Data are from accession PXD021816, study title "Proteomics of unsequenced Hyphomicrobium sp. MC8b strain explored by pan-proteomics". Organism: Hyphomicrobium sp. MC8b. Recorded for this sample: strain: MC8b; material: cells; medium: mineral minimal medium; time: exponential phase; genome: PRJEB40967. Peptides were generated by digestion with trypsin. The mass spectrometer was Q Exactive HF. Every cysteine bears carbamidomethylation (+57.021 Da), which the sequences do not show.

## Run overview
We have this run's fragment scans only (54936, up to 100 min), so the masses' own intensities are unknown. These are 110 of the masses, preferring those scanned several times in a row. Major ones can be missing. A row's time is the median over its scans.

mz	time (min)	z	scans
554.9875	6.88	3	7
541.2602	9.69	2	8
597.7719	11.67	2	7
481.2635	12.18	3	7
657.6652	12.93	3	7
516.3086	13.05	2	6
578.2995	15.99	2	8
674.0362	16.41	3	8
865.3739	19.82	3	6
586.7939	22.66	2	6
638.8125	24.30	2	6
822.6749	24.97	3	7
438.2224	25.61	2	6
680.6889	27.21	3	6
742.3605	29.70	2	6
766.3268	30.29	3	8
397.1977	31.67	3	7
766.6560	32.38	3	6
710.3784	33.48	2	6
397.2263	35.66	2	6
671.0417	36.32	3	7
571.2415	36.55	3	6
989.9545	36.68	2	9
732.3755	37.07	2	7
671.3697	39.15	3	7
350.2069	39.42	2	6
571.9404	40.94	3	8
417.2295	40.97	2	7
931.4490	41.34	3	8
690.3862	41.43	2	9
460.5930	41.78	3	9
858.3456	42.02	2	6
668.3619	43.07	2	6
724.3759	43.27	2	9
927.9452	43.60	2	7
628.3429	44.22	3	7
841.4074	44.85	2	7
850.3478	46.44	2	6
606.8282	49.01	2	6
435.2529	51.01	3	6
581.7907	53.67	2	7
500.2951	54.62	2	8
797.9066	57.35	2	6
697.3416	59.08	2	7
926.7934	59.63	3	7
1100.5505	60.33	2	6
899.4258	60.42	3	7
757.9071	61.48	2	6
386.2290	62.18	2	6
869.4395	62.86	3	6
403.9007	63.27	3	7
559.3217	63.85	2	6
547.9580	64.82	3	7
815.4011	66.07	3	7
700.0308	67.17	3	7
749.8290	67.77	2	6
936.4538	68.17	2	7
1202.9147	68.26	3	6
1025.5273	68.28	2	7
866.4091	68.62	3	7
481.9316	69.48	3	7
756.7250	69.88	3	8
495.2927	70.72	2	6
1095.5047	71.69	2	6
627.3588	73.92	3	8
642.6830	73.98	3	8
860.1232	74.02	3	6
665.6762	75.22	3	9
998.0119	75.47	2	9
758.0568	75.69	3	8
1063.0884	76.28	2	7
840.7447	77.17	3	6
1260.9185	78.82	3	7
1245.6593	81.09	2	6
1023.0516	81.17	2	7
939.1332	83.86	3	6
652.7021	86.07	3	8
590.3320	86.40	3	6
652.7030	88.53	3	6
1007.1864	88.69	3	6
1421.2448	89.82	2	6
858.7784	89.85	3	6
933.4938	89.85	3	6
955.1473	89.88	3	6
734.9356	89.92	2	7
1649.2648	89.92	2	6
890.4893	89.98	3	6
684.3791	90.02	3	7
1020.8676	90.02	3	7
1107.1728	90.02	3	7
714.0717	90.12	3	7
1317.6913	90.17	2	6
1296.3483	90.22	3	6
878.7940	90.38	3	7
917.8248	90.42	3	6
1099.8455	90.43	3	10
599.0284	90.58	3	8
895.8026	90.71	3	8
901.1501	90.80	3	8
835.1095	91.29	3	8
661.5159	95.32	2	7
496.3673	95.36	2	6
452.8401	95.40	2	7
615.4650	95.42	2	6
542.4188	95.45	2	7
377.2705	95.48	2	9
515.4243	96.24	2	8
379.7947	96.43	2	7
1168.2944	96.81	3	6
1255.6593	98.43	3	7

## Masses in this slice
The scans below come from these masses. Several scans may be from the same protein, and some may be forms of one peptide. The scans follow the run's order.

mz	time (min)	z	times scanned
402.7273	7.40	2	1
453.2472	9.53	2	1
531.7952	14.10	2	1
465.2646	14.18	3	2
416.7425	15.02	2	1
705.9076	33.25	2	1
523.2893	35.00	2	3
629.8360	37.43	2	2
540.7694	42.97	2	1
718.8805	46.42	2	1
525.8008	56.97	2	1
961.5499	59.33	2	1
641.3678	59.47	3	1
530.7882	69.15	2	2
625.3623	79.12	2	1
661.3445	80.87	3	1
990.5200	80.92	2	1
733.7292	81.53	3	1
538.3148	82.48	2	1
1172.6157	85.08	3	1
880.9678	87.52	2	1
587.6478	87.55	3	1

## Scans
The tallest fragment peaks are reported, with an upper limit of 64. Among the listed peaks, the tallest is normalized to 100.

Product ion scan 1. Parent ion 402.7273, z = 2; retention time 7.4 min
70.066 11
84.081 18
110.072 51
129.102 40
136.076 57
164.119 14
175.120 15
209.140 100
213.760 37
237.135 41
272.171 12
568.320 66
Leading candidate: HVPQAPR
Est. probability: 90%
Not ruled out: none in contention
Peak labels:
70.066 P immonium
110.072 H immonium
175.120 y1
209.140 a2
237.135 b2
272.171 y2
568.320 y5

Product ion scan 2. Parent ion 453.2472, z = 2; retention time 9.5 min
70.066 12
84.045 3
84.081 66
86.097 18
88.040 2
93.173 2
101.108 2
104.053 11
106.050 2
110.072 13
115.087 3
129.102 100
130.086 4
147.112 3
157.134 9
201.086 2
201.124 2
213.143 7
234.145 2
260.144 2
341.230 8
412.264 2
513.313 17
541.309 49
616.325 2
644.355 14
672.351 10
Leading candidate: AIRAEMKS
Est. probability: 98%
Not ruled out: none in contention
Peak labels:
84.045 E-18 immonium
84.081 K-17 immonium
86.097 L/I immonium
88.040 y1-18
101.108 K immonium
104.053 M immonium
106.050 y1
157.134 a2
234.145 y2
341.230 b3
412.264 b4
513.313 a5
541.309 b5
644.355 a6
672.351 b6

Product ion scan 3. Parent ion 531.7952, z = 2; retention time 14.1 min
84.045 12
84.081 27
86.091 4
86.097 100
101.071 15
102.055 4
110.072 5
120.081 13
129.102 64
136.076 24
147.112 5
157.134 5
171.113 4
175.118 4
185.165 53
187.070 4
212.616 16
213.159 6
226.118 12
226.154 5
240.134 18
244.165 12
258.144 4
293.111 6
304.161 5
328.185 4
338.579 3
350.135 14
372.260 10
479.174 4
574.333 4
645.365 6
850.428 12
Leading candidate: IVDAYEKPK
Est. probability: 98%
Not ruled out: none in contention
Peak labels:
84.045 E-18 immonium
84.081 K-17 immonium
86.097 L/I immonium
102.055 E immonium
129.102 y1-18
136.076 Y immonium
147.112 y1
185.165 a2
187.070 int. DA
213.159 b2
226.154 y2-18
240.134 int. EK-18
244.165 y2
258.144 int. EK
293.111 int. YE
328.185 b3
350.135 int. DAY
372.260 y3
479.174 int. DAYE
850.428 y7

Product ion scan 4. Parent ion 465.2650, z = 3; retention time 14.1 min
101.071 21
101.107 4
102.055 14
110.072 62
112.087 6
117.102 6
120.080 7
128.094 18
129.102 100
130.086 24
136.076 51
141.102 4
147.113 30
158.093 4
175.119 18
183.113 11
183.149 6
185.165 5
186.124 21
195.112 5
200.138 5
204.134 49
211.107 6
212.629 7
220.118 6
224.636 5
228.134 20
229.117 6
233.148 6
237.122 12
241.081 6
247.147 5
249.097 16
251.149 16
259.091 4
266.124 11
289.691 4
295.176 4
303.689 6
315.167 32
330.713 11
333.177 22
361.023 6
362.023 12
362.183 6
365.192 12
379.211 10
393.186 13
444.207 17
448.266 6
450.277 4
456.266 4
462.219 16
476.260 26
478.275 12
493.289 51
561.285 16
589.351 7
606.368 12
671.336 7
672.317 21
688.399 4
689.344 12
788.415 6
Leading candidate: KVQHLVQVEEGK
Est. probability: 99%
Not ruled out: none in contention
Peak labels:
101.071 Q immonium
101.107 a1
102.055 E immonium
110.072 H immonium
129.102 y1-18
130.086 y1-17
147.113 y1
186.124 y2-18
200.138 int. VQ-28
204.134 y2
211.107 int. VE-18
228.134 int. VQ
229.117 int. VE
241.081 int. EE-18
247.147 b4^2+
251.149 int. HL
259.091 int. EE
266.124 int. QH
295.176 b5-17^2+
303.689 b5^2+
315.167 y3-18
333.177 y3
365.192 int. VQH
379.211 int. QHL
444.207 y4-18
462.219 y4
476.260 b4-17
478.275 int. VQHL
493.289 b4
561.285 y5
589.351 b5-17
606.368 b5
671.336 y6-18
672.317 y6-17
689.344 y6
788.415 y7

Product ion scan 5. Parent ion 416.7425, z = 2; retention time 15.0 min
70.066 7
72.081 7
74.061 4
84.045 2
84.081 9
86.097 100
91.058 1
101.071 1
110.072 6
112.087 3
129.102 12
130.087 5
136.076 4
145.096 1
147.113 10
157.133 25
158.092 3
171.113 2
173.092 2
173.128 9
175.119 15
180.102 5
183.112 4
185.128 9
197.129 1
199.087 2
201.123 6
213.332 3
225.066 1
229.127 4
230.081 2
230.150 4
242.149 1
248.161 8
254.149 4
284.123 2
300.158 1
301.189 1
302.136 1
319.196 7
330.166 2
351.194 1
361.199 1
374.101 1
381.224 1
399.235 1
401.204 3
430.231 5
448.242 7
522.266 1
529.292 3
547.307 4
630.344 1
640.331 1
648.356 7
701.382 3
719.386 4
Leading candidate: LATVEATK
Est. probability: 99%
Not ruled out: none in contention
Peak labels:
72.081 V immonium
74.061 T immonium
84.045 E-18 immonium
84.081 K-17 immonium
86.097 L/I immonium
129.102 y1-18
130.087 y1-17
145.096 int. AT-28
147.113 y1
157.133 a2
173.092 int. AT
173.128 int. TV-28
183.112 int. TV-18
185.128 b2
201.123 int. TV
230.150 y2-18
248.161 y2
284.123 int. EAT-18
301.189 y3-18
302.136 int. EAT
319.196 y3
330.166 int. TVE
351.194 y7-18^2+
401.204 int. ATVE
430.231 y4-18
448.242 y4
529.292 y5-18
547.307 y5
630.344 y6-18
648.356 y6
701.382 y7-18
719.386 y7

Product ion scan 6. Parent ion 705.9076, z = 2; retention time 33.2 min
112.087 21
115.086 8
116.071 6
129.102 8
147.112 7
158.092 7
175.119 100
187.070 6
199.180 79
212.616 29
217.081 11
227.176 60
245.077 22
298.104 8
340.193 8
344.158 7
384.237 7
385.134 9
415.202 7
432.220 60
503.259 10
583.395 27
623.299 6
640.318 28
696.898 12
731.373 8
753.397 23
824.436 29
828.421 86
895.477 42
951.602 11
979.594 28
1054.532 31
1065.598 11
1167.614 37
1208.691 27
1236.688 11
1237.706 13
Leading candidate: IILSRPAVEAGER
Est. probability: 90%
Not ruled out: none in contention
Peak labels:
112.087 R-17 immonium
158.092 y1-17
175.119 y1
187.070 int. GE
199.180 a2
227.176 b2
344.158 y3-17
432.220 y4
583.395 b5
696.898 precursor-18^2+
731.373 y7
828.421 y8
951.602 a9
979.594 b9
1054.532 y10-17
1167.614 y11-17
1236.688 b12

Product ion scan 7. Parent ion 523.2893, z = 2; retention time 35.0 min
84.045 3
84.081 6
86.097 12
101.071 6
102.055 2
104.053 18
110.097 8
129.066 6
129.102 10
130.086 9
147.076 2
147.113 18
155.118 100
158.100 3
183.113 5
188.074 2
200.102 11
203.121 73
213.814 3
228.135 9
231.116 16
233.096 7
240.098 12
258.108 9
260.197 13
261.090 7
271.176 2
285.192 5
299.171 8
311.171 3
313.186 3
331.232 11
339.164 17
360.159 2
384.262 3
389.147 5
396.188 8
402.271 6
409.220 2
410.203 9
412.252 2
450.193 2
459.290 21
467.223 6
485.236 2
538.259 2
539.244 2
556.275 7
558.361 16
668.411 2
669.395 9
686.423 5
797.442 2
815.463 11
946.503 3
Leading candidate: VMEQVGAAIK
Est. probability: 99%
Not ruled out: none in contention
Peak labels:
84.045 E-18 immonium
84.081 K-17 immonium
86.097 L/I immonium
101.071 Q immonium
102.055 E immonium
104.053 M immonium
129.066 int. GA
129.102 y1-18
130.086 y1-17
147.113 y1
200.102 int. GAA
203.121 a2
228.135 int. QV
231.116 b2
233.096 int. ME-28
240.098 int. EQ-18
258.108 int. EQ
260.197 y2
261.090 int. ME
299.171 int. VGAA
313.186 int. GAAI
331.232 y3
360.159 b3
384.262 y4-18
389.147 int. MEQ
402.271 y4
459.290 y5
558.361 y6
669.395 y7-17
686.423 y7
815.463 y8
946.503 y9

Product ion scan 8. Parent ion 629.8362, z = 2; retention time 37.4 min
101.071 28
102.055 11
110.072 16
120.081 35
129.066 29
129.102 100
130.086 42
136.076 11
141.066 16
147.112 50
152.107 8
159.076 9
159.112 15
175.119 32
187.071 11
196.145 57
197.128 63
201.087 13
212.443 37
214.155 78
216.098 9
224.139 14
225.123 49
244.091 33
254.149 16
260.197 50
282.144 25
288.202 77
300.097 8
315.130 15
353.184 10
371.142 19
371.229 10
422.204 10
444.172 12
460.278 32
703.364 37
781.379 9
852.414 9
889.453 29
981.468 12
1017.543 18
Leading candidate: no peptide assigned

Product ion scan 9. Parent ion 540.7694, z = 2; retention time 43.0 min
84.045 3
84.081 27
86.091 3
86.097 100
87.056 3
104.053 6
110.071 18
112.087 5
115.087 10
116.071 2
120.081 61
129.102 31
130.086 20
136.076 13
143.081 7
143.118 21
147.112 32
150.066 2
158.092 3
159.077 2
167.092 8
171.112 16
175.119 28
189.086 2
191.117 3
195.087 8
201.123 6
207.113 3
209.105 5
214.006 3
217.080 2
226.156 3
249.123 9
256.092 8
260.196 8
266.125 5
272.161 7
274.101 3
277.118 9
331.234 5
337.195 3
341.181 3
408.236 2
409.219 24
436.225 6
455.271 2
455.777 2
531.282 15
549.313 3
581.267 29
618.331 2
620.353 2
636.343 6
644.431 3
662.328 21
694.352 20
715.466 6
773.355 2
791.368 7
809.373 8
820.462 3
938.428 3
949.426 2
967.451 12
Leading candidate: IGTDIGDYAR
Est. probability: 99%
Not ruled out: none in contention
Peak labels:
86.097 L/I immonium
112.087 R-17 immonium
136.076 Y immonium
143.118 a2
158.092 y1-17
159.077 int. GT
171.112 b2
175.119 y1
189.086 int. TD-28
217.080 int. TD
256.092 int. GTD-18
272.161 b3
274.101 int. GTD
409.219 y3
581.267 y5
694.352 y6
791.368 y7-18
809.373 y7
967.451 y9
Probable second peptide in the scan: GIGHAISIALK/2 at m/z 540.33, with y1 147.112, y2 260.196, y3 331.234, b6 549.313, b7 636.343, y6 644.431, y7 715.466, b9 820.462

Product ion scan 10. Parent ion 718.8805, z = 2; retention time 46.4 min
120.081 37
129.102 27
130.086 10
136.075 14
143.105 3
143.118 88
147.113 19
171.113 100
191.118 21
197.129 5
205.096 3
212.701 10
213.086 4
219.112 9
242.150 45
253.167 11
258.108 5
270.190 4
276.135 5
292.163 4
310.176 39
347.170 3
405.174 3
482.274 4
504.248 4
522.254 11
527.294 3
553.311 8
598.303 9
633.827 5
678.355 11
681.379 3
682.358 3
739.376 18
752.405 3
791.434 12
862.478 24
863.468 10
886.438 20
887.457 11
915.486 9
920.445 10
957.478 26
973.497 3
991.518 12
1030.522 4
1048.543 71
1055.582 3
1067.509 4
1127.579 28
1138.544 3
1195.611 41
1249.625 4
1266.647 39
Leading candidate: AVAFGEALRPDYK
Est. probability: 99%
Not ruled out: none in contention
Peak labels:
120.081 F immonium
129.102 y1-18
130.086 y1-17
136.075 Y immonium
143.118 a2
147.113 y1
171.113 b2
191.118 int. AF-28
205.096 int. FG
213.086 int. PD
219.112 int. AF
242.150 b3
258.108 int. GEA
270.190 int. LR
276.135 int. AFG
292.163 y2-18
310.176 y2
405.174 int. AFGE
482.274 int. LRPD
504.248 y4-18
522.254 y4
598.303 y10^2+
633.827 y11^2+
678.355 y5
791.434 y6
862.478 y7
991.518 y8
1030.522 y9-18
1048.543 y9
1127.579 b11
1195.611 y10
1249.625 y11-17
1266.647 y11

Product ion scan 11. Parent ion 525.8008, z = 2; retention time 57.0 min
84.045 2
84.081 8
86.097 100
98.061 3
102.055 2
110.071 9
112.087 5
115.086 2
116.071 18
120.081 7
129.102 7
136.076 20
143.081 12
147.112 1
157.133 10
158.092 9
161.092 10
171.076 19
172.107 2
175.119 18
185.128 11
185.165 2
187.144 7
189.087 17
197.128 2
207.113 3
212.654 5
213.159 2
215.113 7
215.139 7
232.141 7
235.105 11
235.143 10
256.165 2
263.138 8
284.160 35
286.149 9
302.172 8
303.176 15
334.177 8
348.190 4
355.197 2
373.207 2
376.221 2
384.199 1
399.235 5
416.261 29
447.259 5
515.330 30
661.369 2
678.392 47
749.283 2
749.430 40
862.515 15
Leading candidate: STLAYVLAGR
Est. probability: 99%
Not ruled out: none in contention
Peak labels:
86.097 L/I immonium
112.087 R-17 immonium
136.076 Y immonium
157.133 int. LA-28
158.092 y1-17
161.092 a2
171.076 b2-18
175.119 y1
185.128 int. LA
185.165 int. VL-28
187.144 int. TL-28
189.087 b2
197.128 int. TL-18
207.113 int. AY-28
213.159 int. VL
215.113 y2-17
215.139 int. TL
232.141 y2
235.105 int. AY
235.143 int. YV-28
263.138 int. YV
284.160 b3-18
286.149 y3-17
302.172 b3
303.176 y3
334.177 int. AYV
348.190 int. LAY
355.197 b4-18
373.207 b4
376.221 int. YVL
399.235 y4-17
416.261 y4
447.259 int. LAYV
515.330 y5
661.369 y6-17
678.392 y6
749.430 y7
862.515 y8

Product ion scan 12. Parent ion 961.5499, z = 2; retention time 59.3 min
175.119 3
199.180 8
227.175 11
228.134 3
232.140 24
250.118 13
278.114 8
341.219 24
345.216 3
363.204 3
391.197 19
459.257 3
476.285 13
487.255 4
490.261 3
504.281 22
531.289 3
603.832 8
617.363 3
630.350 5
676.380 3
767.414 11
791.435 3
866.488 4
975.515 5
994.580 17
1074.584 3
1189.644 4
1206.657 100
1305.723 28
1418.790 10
Leading candidate: LLNYIVPDKVHVLADGR
Est. probability: 99%
Not ruled out: none in contention
Peak labels:
175.119 y1
199.180 a2
227.175 b2
228.134 int. LN
232.140 y2
250.118 int. NY-28
278.114 int. NY
341.219 b3
391.197 int. LNY
476.285 a4
487.255 b4-17
490.261 int. NYIV
504.281 b4
531.289 y5
603.832 y11^2+
617.363 b5
630.350 y6
676.380 int. PDKVHV
767.414 y7
791.435 y14^2+
866.488 y8
994.580 y9
1189.644 y11-17
1206.657 y11
1305.723 y12

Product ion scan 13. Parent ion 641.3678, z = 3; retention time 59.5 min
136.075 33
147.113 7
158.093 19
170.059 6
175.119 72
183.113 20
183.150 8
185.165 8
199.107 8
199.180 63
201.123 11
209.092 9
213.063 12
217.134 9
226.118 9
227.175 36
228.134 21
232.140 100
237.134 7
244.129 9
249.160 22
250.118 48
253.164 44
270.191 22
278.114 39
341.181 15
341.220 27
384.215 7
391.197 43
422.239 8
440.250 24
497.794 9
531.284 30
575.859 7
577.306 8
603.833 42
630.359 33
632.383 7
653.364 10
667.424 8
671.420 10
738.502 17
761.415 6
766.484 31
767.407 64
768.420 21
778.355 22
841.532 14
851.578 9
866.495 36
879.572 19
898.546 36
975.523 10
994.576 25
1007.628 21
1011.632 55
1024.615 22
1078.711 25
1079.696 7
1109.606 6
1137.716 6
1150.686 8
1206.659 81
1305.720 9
The same neutral mass as scan 12, in a different charge state and at about the same time. Shared peaks include that scan's y5, y6, y7, y8, y9, y11, y11^2+ and y12.
Leading candidate: LLNYIVPDKVHVLADGR
Est. probability: 99%
Not ruled out: none in contention
Peak labels:
136.075 Y immonium
158.093 y1-17
175.119 y1
199.180 a2
227.175 b2
228.134 int. LN
232.140 y2
237.134 int. VH
244.129 int. DK
250.118 int. NY-28
278.114 int. NY
341.181 int. PDK
341.220 b3
384.215 y7^2+
391.197 int. LNY
440.250 int. VPDK
497.794 y9^2+
531.284 y5
577.306 int. PDKVH
603.833 y11^2+
630.359 y6
653.364 y12^2+
767.407 y7
866.495 y8
994.576 y9
1109.606 y10
1206.659 y11
1305.720 y12

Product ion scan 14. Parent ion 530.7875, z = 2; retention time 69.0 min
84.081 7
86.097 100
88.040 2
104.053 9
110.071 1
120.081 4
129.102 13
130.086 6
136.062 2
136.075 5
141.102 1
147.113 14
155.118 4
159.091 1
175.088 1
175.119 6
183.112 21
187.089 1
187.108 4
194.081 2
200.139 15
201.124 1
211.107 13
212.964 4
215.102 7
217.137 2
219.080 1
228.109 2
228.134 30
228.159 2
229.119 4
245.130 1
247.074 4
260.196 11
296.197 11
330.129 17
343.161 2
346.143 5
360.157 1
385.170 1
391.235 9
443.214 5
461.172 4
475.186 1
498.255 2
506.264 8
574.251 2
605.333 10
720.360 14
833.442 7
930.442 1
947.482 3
Leading candidate: LNIN[Deamidated]VDMLK
Est. probability: 99%
Not ruled out: none in contention
Peak labels:
84.081 K-17 immonium
86.097 L/I immonium
88.040 D immonium
104.053 M immonium
129.102 y1-18
130.086 y1-17
147.113 y1
187.108 int. N[Deamidated]V-28
200.139 a2
201.124 int. IN[Deamidated]-28
211.107 b2-17
215.102 int. N[Deamidated]V
217.137 int. ML-28
219.080 int. DM-28
228.134 b2
229.119 int. IN[Deamidated]
245.130 int. ML
247.074 int. DM
260.196 y2
330.129 int. N[Deamidated]VD
343.161 int. NIN[Deamidated]
346.143 int. VDM
360.157 int. DML
391.235 y3
443.214 int. IN[Deamidated]VD
461.172 int. N[Deamidated]VDM
506.264 y4
605.333 y5
720.360 y6
833.442 y7
947.482 y8

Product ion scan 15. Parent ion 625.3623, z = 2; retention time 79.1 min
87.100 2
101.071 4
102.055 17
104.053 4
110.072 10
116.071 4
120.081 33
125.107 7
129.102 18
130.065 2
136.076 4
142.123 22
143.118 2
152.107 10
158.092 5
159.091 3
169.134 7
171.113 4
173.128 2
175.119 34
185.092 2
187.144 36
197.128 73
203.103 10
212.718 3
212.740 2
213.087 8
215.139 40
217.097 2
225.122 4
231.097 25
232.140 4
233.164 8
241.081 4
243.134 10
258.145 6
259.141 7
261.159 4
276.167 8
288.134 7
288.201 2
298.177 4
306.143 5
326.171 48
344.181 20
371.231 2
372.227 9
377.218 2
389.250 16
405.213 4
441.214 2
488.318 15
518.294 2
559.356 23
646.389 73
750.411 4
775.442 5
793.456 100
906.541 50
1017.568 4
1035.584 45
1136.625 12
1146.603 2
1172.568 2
Leading candidate: LTELFSAVLTR
Est. probability: 99%
Not ruled out: none in contention
Peak labels:
102.055 E immonium
120.081 F immonium
143.118 int. AV-28
158.092 y1-17
171.113 int. AV
175.119 y1
187.144 a2
197.128 b2-18
203.103 int. TE-28
213.087 int. TE-18
215.139 b2
225.122 int. EL-18
231.097 int. TE
233.164 int. LF-28
243.134 int. EL
258.145 int. SAV
259.141 y2-17
261.159 int. LF
276.167 y2
288.134 int. FSA-18
306.143 int. FSA
326.171 b3-18
344.181 b3
371.231 int. SAVL
372.227 y3-17
389.250 y3
405.213 int. FSAV
488.318 y4
518.294 y9^2+
559.356 y5
646.389 y6
775.442 y7-18
793.456 y7
906.541 y8
1017.568 y9-18
1035.584 y9
1136.625 y10

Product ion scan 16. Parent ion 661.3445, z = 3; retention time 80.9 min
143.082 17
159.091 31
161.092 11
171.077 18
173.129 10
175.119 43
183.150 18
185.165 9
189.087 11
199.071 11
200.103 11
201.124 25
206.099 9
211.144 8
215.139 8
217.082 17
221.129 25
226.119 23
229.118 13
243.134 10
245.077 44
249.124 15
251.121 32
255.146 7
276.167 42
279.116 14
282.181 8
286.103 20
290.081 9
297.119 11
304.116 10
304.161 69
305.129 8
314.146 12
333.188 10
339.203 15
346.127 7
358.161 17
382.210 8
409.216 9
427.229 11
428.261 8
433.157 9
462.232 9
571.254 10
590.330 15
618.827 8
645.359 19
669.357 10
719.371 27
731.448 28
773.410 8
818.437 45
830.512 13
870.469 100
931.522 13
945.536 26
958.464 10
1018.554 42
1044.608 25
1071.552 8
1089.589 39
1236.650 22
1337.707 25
Leading candidate: QANIPIACEIPQLIDER isolated at M+2
Est. probability: 99%
Not ruled out: none in contention
Peak labels:
175.119 y1
200.103 b2
282.181 int. PIA
297.119 b3-17
304.161 y2
314.146 b3
339.203 int. IPQ
358.161 int. IDE
409.216 b4-18
427.229 b4
571.254 int. PIACE
645.359 y5
773.410 y6
870.469 y7

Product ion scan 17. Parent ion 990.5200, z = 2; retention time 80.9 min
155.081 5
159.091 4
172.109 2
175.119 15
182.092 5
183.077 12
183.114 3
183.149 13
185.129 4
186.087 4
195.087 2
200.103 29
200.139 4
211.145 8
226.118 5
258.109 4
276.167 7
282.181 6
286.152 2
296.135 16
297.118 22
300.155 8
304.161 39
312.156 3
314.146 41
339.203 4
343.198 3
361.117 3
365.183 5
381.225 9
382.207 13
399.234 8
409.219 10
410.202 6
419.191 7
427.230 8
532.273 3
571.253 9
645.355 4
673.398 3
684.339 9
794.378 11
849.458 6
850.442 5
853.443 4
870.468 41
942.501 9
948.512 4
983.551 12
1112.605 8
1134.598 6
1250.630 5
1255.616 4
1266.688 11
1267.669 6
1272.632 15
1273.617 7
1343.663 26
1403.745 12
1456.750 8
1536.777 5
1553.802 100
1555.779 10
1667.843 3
Leading candidate: QANIPIACEIPQLIDER
Est. probability: 99%
Not ruled out: none in contention
Peak labels:
172.109 a2
175.119 y1
182.092 b2-18
183.077 b2-17
183.149 int. IP-28
185.129 int. IA
186.087 int. AN
200.103 b2
211.145 int. IP
226.118 int. PQ
282.181 int. PIA
286.152 a3
296.135 b3-18
297.118 b3-17
304.161 y2
314.146 b3
339.203 int. IPQ
361.117 int. ACE
399.234 a4
409.219 b4-18
410.202 b4-17
419.191 y3
427.230 b4
532.273 y4
571.253 int. PIACE
645.355 y5
684.339 int. PIACEI
853.443 y7-17
870.468 y7
983.551 y8
1112.605 y9
1272.632 y10
1343.663 y11
1456.750 y12
1536.777 y13-17
1553.802 y13

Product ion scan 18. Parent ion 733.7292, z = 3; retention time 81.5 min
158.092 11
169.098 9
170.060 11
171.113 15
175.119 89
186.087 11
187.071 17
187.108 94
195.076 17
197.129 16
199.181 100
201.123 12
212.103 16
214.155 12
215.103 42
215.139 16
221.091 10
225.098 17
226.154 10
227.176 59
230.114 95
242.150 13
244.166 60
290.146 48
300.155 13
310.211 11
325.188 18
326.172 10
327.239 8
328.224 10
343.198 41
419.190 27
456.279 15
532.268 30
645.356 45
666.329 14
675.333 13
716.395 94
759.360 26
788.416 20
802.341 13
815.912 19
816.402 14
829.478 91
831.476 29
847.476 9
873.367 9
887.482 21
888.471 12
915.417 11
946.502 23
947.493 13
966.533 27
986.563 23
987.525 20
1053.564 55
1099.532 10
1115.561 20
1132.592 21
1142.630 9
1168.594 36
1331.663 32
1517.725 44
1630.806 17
Leading candidate: LLTQLLGEYDSHLALIEDR
Est. probability: 99%
Not ruled out: none in contention
Peak labels:
158.092 y1-17
171.113 int. LG
175.119 y1
187.071 int. GE
197.129 int. LT-18
199.181 a2
212.103 int. TQ-18
214.155 int. QL-28
215.139 int. LT
225.098 int. SH
227.176 b2
230.114 int. TQ
242.150 int. QL
290.146 y2
300.155 int. LGE
310.211 b3-18
325.188 int. LTQ-18
328.224 b3
343.198 int. LTQ
419.190 y3
456.279 b4
532.268 y4
645.356 y5
666.329 y11^2+
716.395 y6
759.360 y13^2+
815.912 y14^2+
829.478 y7
946.502 b17-18^2+
966.533 y8
1053.564 y9
1168.594 y10
1331.663 y11
1517.725 y13
1630.806 y14

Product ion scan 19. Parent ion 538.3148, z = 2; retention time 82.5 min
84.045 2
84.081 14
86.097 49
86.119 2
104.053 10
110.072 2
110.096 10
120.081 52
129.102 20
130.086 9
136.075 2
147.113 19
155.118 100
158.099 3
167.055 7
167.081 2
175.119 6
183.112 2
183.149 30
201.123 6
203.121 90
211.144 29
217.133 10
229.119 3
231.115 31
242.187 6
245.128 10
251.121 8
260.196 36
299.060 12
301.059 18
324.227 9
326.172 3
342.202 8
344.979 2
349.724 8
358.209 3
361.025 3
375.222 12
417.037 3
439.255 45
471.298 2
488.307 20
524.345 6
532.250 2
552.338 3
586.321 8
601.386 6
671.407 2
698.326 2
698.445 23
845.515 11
Leading candidate: VMFPILDLK
Est. probability: 99%
Not ruled out: none in contention
Peak labels:
84.081 K-17 immonium
86.097 L/I immonium
104.053 M immonium
120.081 F immonium
129.102 y1-18
130.086 y1-17
147.113 y1
183.149 int. PI-28
201.123 int. LD-28
203.121 a2
211.144 int. PI
217.133 int. FP-28
229.119 int. LD
231.115 b2
242.187 y2-18
245.128 int. FP
260.196 y2
324.227 int. PIL
342.202 int. ILD
349.724 y6^2+
358.209 int. FPI
375.222 y3
439.255 int. PILD
471.298 int. FPIL
488.307 y4
552.338 int. PILDL
601.386 y5
698.445 y6
845.515 y7

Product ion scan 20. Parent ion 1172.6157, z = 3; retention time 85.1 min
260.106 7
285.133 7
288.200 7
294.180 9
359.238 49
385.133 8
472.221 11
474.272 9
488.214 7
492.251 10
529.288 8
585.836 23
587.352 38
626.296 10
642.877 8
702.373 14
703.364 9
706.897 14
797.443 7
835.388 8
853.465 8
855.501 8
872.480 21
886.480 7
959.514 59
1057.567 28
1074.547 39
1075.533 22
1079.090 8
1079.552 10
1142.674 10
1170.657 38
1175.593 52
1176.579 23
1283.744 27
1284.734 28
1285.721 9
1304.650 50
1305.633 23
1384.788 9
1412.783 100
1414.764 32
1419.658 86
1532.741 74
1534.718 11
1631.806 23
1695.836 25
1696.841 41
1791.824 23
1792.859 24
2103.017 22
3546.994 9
Leading candidate: KRSEILQMALLEPTLCVLDETDSGLDIDALR isolated at M+1
Est. probability: 99%
Not ruled out: none in contention
Peak labels:
260.106 int. QM
288.200 y2
294.180 y5^2+
359.238 y3
472.221 int. PTLC
474.272 y4
488.214 int. CVLD
529.288 b9^2+
585.836 b10^2+
587.352 y5
702.373 y6
706.897 b12^2+
797.443 y7-18
855.501 b7
872.480 y8
959.514 y9
1057.567 b9
1074.547 y10
1142.674 a10
1170.657 b10
1175.593 y11
1283.744 b11
1304.650 y12
1384.788 a12
1412.783 b12
1419.658 y13
1532.741 y14
1631.806 y15
1791.824 y16
2103.017 y19

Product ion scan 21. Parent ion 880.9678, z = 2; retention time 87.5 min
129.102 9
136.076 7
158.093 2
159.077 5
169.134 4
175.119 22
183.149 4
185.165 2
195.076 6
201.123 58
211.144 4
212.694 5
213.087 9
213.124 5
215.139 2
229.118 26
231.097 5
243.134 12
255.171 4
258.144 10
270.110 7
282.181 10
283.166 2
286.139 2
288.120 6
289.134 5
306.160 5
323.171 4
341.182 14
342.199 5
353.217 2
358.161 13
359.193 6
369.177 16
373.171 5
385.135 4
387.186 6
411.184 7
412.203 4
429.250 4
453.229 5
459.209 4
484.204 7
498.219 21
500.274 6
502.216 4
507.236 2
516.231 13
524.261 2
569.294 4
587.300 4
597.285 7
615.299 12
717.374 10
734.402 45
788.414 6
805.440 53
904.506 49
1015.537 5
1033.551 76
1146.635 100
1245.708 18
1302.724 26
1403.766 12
Leading candidate: DIETGVIEVAPLAFMR
Est. probability: 99%
Not ruled out: none in contention
Peak labels:
158.093 y1-17
159.077 int. TG
175.119 y1
183.149 int. PL-28
201.123 a2
211.144 int. PL
213.087 int. ET-18
215.139 int. IE-28
229.118 b2
231.097 int. ET
243.134 int. IE
258.144 int. TGV
270.110 int. ETG-18
282.181 int. APL
288.120 int. ETG
289.134 y2-17
306.160 y2
353.217 int. APLA
358.161 b3
387.186 int. ETGV
429.250 int. PLAF
453.229 y3
459.209 b4
498.219 b5-18
507.236 y4-17
516.231 b5
524.261 y4
587.300 a6
597.285 b6-18
615.299 b6
717.374 y6-17
734.402 y6
788.414 y7-17
805.440 y7
904.506 y8
1015.537 y9-18
1033.551 y9
1146.635 y10
1245.708 y11
1302.724 y12
1403.766 y13

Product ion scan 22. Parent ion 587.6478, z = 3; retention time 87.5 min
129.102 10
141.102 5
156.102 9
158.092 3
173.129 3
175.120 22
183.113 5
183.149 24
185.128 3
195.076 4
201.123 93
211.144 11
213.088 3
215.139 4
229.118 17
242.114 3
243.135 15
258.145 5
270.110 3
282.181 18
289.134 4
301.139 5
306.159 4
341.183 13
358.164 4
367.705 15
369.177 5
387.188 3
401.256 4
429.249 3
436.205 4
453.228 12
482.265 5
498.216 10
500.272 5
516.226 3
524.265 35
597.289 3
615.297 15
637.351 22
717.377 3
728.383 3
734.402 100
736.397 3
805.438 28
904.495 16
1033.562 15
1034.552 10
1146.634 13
The same neutral mass as scan 21, in a different charge state and at about the same time. Shared peaks include that scan's y1, y2, y3, y4, y6, y7, y9 and y10.
Leading candidate: DIETGVIEVAPLAFMR
Est. probability: 99%
Not ruled out: none in contention
Peak labels:
158.092 y1-17
175.120 y1
183.149 int. PL-28
185.128 int. LA
201.123 a2
211.144 int. PL
215.139 int. IE-28
229.118 b2
243.135 int. IE
258.145 int. TGV
282.181 int. APL
289.134 y2-17
306.159 y2
358.164 b3
367.705 y6^2+
387.188 int. ETGV
429.249 int. PLAF
436.205 y3-17
453.228 y3
498.216 b5-18
516.226 b5
524.265 y4
597.289 b6-18
615.297 b6
637.351 y5
717.377 y6-17
728.383 b7
734.402 y6
805.438 y7
1033.562 y9
1146.634 y10

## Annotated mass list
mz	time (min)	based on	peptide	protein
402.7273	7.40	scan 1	HVPQAPR	Gamma-glutamylmethylamide synthetase (A0A1I7NRI7)
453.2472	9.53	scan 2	AIRAEMKS	Uncharacterized protein (A0A1I7NW40)
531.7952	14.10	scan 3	IVDAYEKPK	PhoH-like protein (N0B8N8)
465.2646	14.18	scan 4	KVQHLVQVEEGK	rpmD
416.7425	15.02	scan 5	LATVEATK	-
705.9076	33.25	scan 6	IILSRPAVEAGER	PhoH-like protein (N0B8N8)
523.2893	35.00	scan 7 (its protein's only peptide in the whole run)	VMEQVGAAIK	mdh (rests on one peptide)
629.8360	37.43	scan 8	no label	-
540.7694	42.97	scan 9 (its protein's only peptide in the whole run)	IGTDIGDYAR	trmB (rests on one peptide)
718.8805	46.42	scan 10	AVAFGEALRPDYK	-
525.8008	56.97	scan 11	STLAYVLAGR	Fe-S cluster assembly ATP-binding protein (A0A1I7N0J2)
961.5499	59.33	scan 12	LLNYIVPDKVHVLADGR	Fe-S cluster assembly ATP-binding protein (A0A1I7N0J2)
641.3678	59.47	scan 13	LLNYIVPDKVHVLADGR	Fe-S cluster assembly ATP-binding protein (A0A1I7N0J2)
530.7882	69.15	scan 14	LNIN[Deamidated]VDMLK	a variant or close relative of Fe-S cluster assembly ATP-binding protein (A0A1I7N0J2)
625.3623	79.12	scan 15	LTELFSAVLTR	Uncharacterized protein (A0A1I7NW40)
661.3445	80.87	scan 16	QANIPIACEIPQLIDER isolated at M+2	Uncharacterized protein (A0A1I7NW40)
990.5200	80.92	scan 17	QANIPIACEIPQLIDER	Uncharacterized protein (A0A1I7NW40)
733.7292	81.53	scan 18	LLTQLLGEYDSHLALIEDR	PhoH-like protein (N0B8N8)
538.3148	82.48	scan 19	VMFPILDLK	dnaG
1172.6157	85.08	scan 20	KRSEILQMALLEPTLCVLDETDSGLDIDALR isolated at M+1	a variant or close relative of Fe-S cluster assembly ATP-binding protein (A0A1I7N0J2)
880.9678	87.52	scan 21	DIETGVIEVAPLAFMR	a variant or close relative of PhoH-like protein (N0B8N8)
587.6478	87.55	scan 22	DIETGVIEVAPLAFMR	a variant or close relative of PhoH-like protein (N0B8N8)

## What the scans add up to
- Scans 2, 15, 16 and 17: 3 peptides of Uncharacterized protein (SAMN04488557_3897, A0A1I7NW40, Hyphomicrobium facile). These scans cover residues 113-123, 193-209 and 216-223 of its 223 residues.
- Scans 3, 6, 18, 21 and 22: 4 peptides of PhoH-like protein (HYPDE_41533, N0B8N8, Hyphomicrobium denitrificans) or of its close relatives.
- Scans 11, 12, 13, 14 and 20: 4 peptides of Fe-S cluster assembly ATP-binding protein (SAMN04488557_0945, A0A1I7N0J2, Hyphomicrobium facile) or of its close relatives.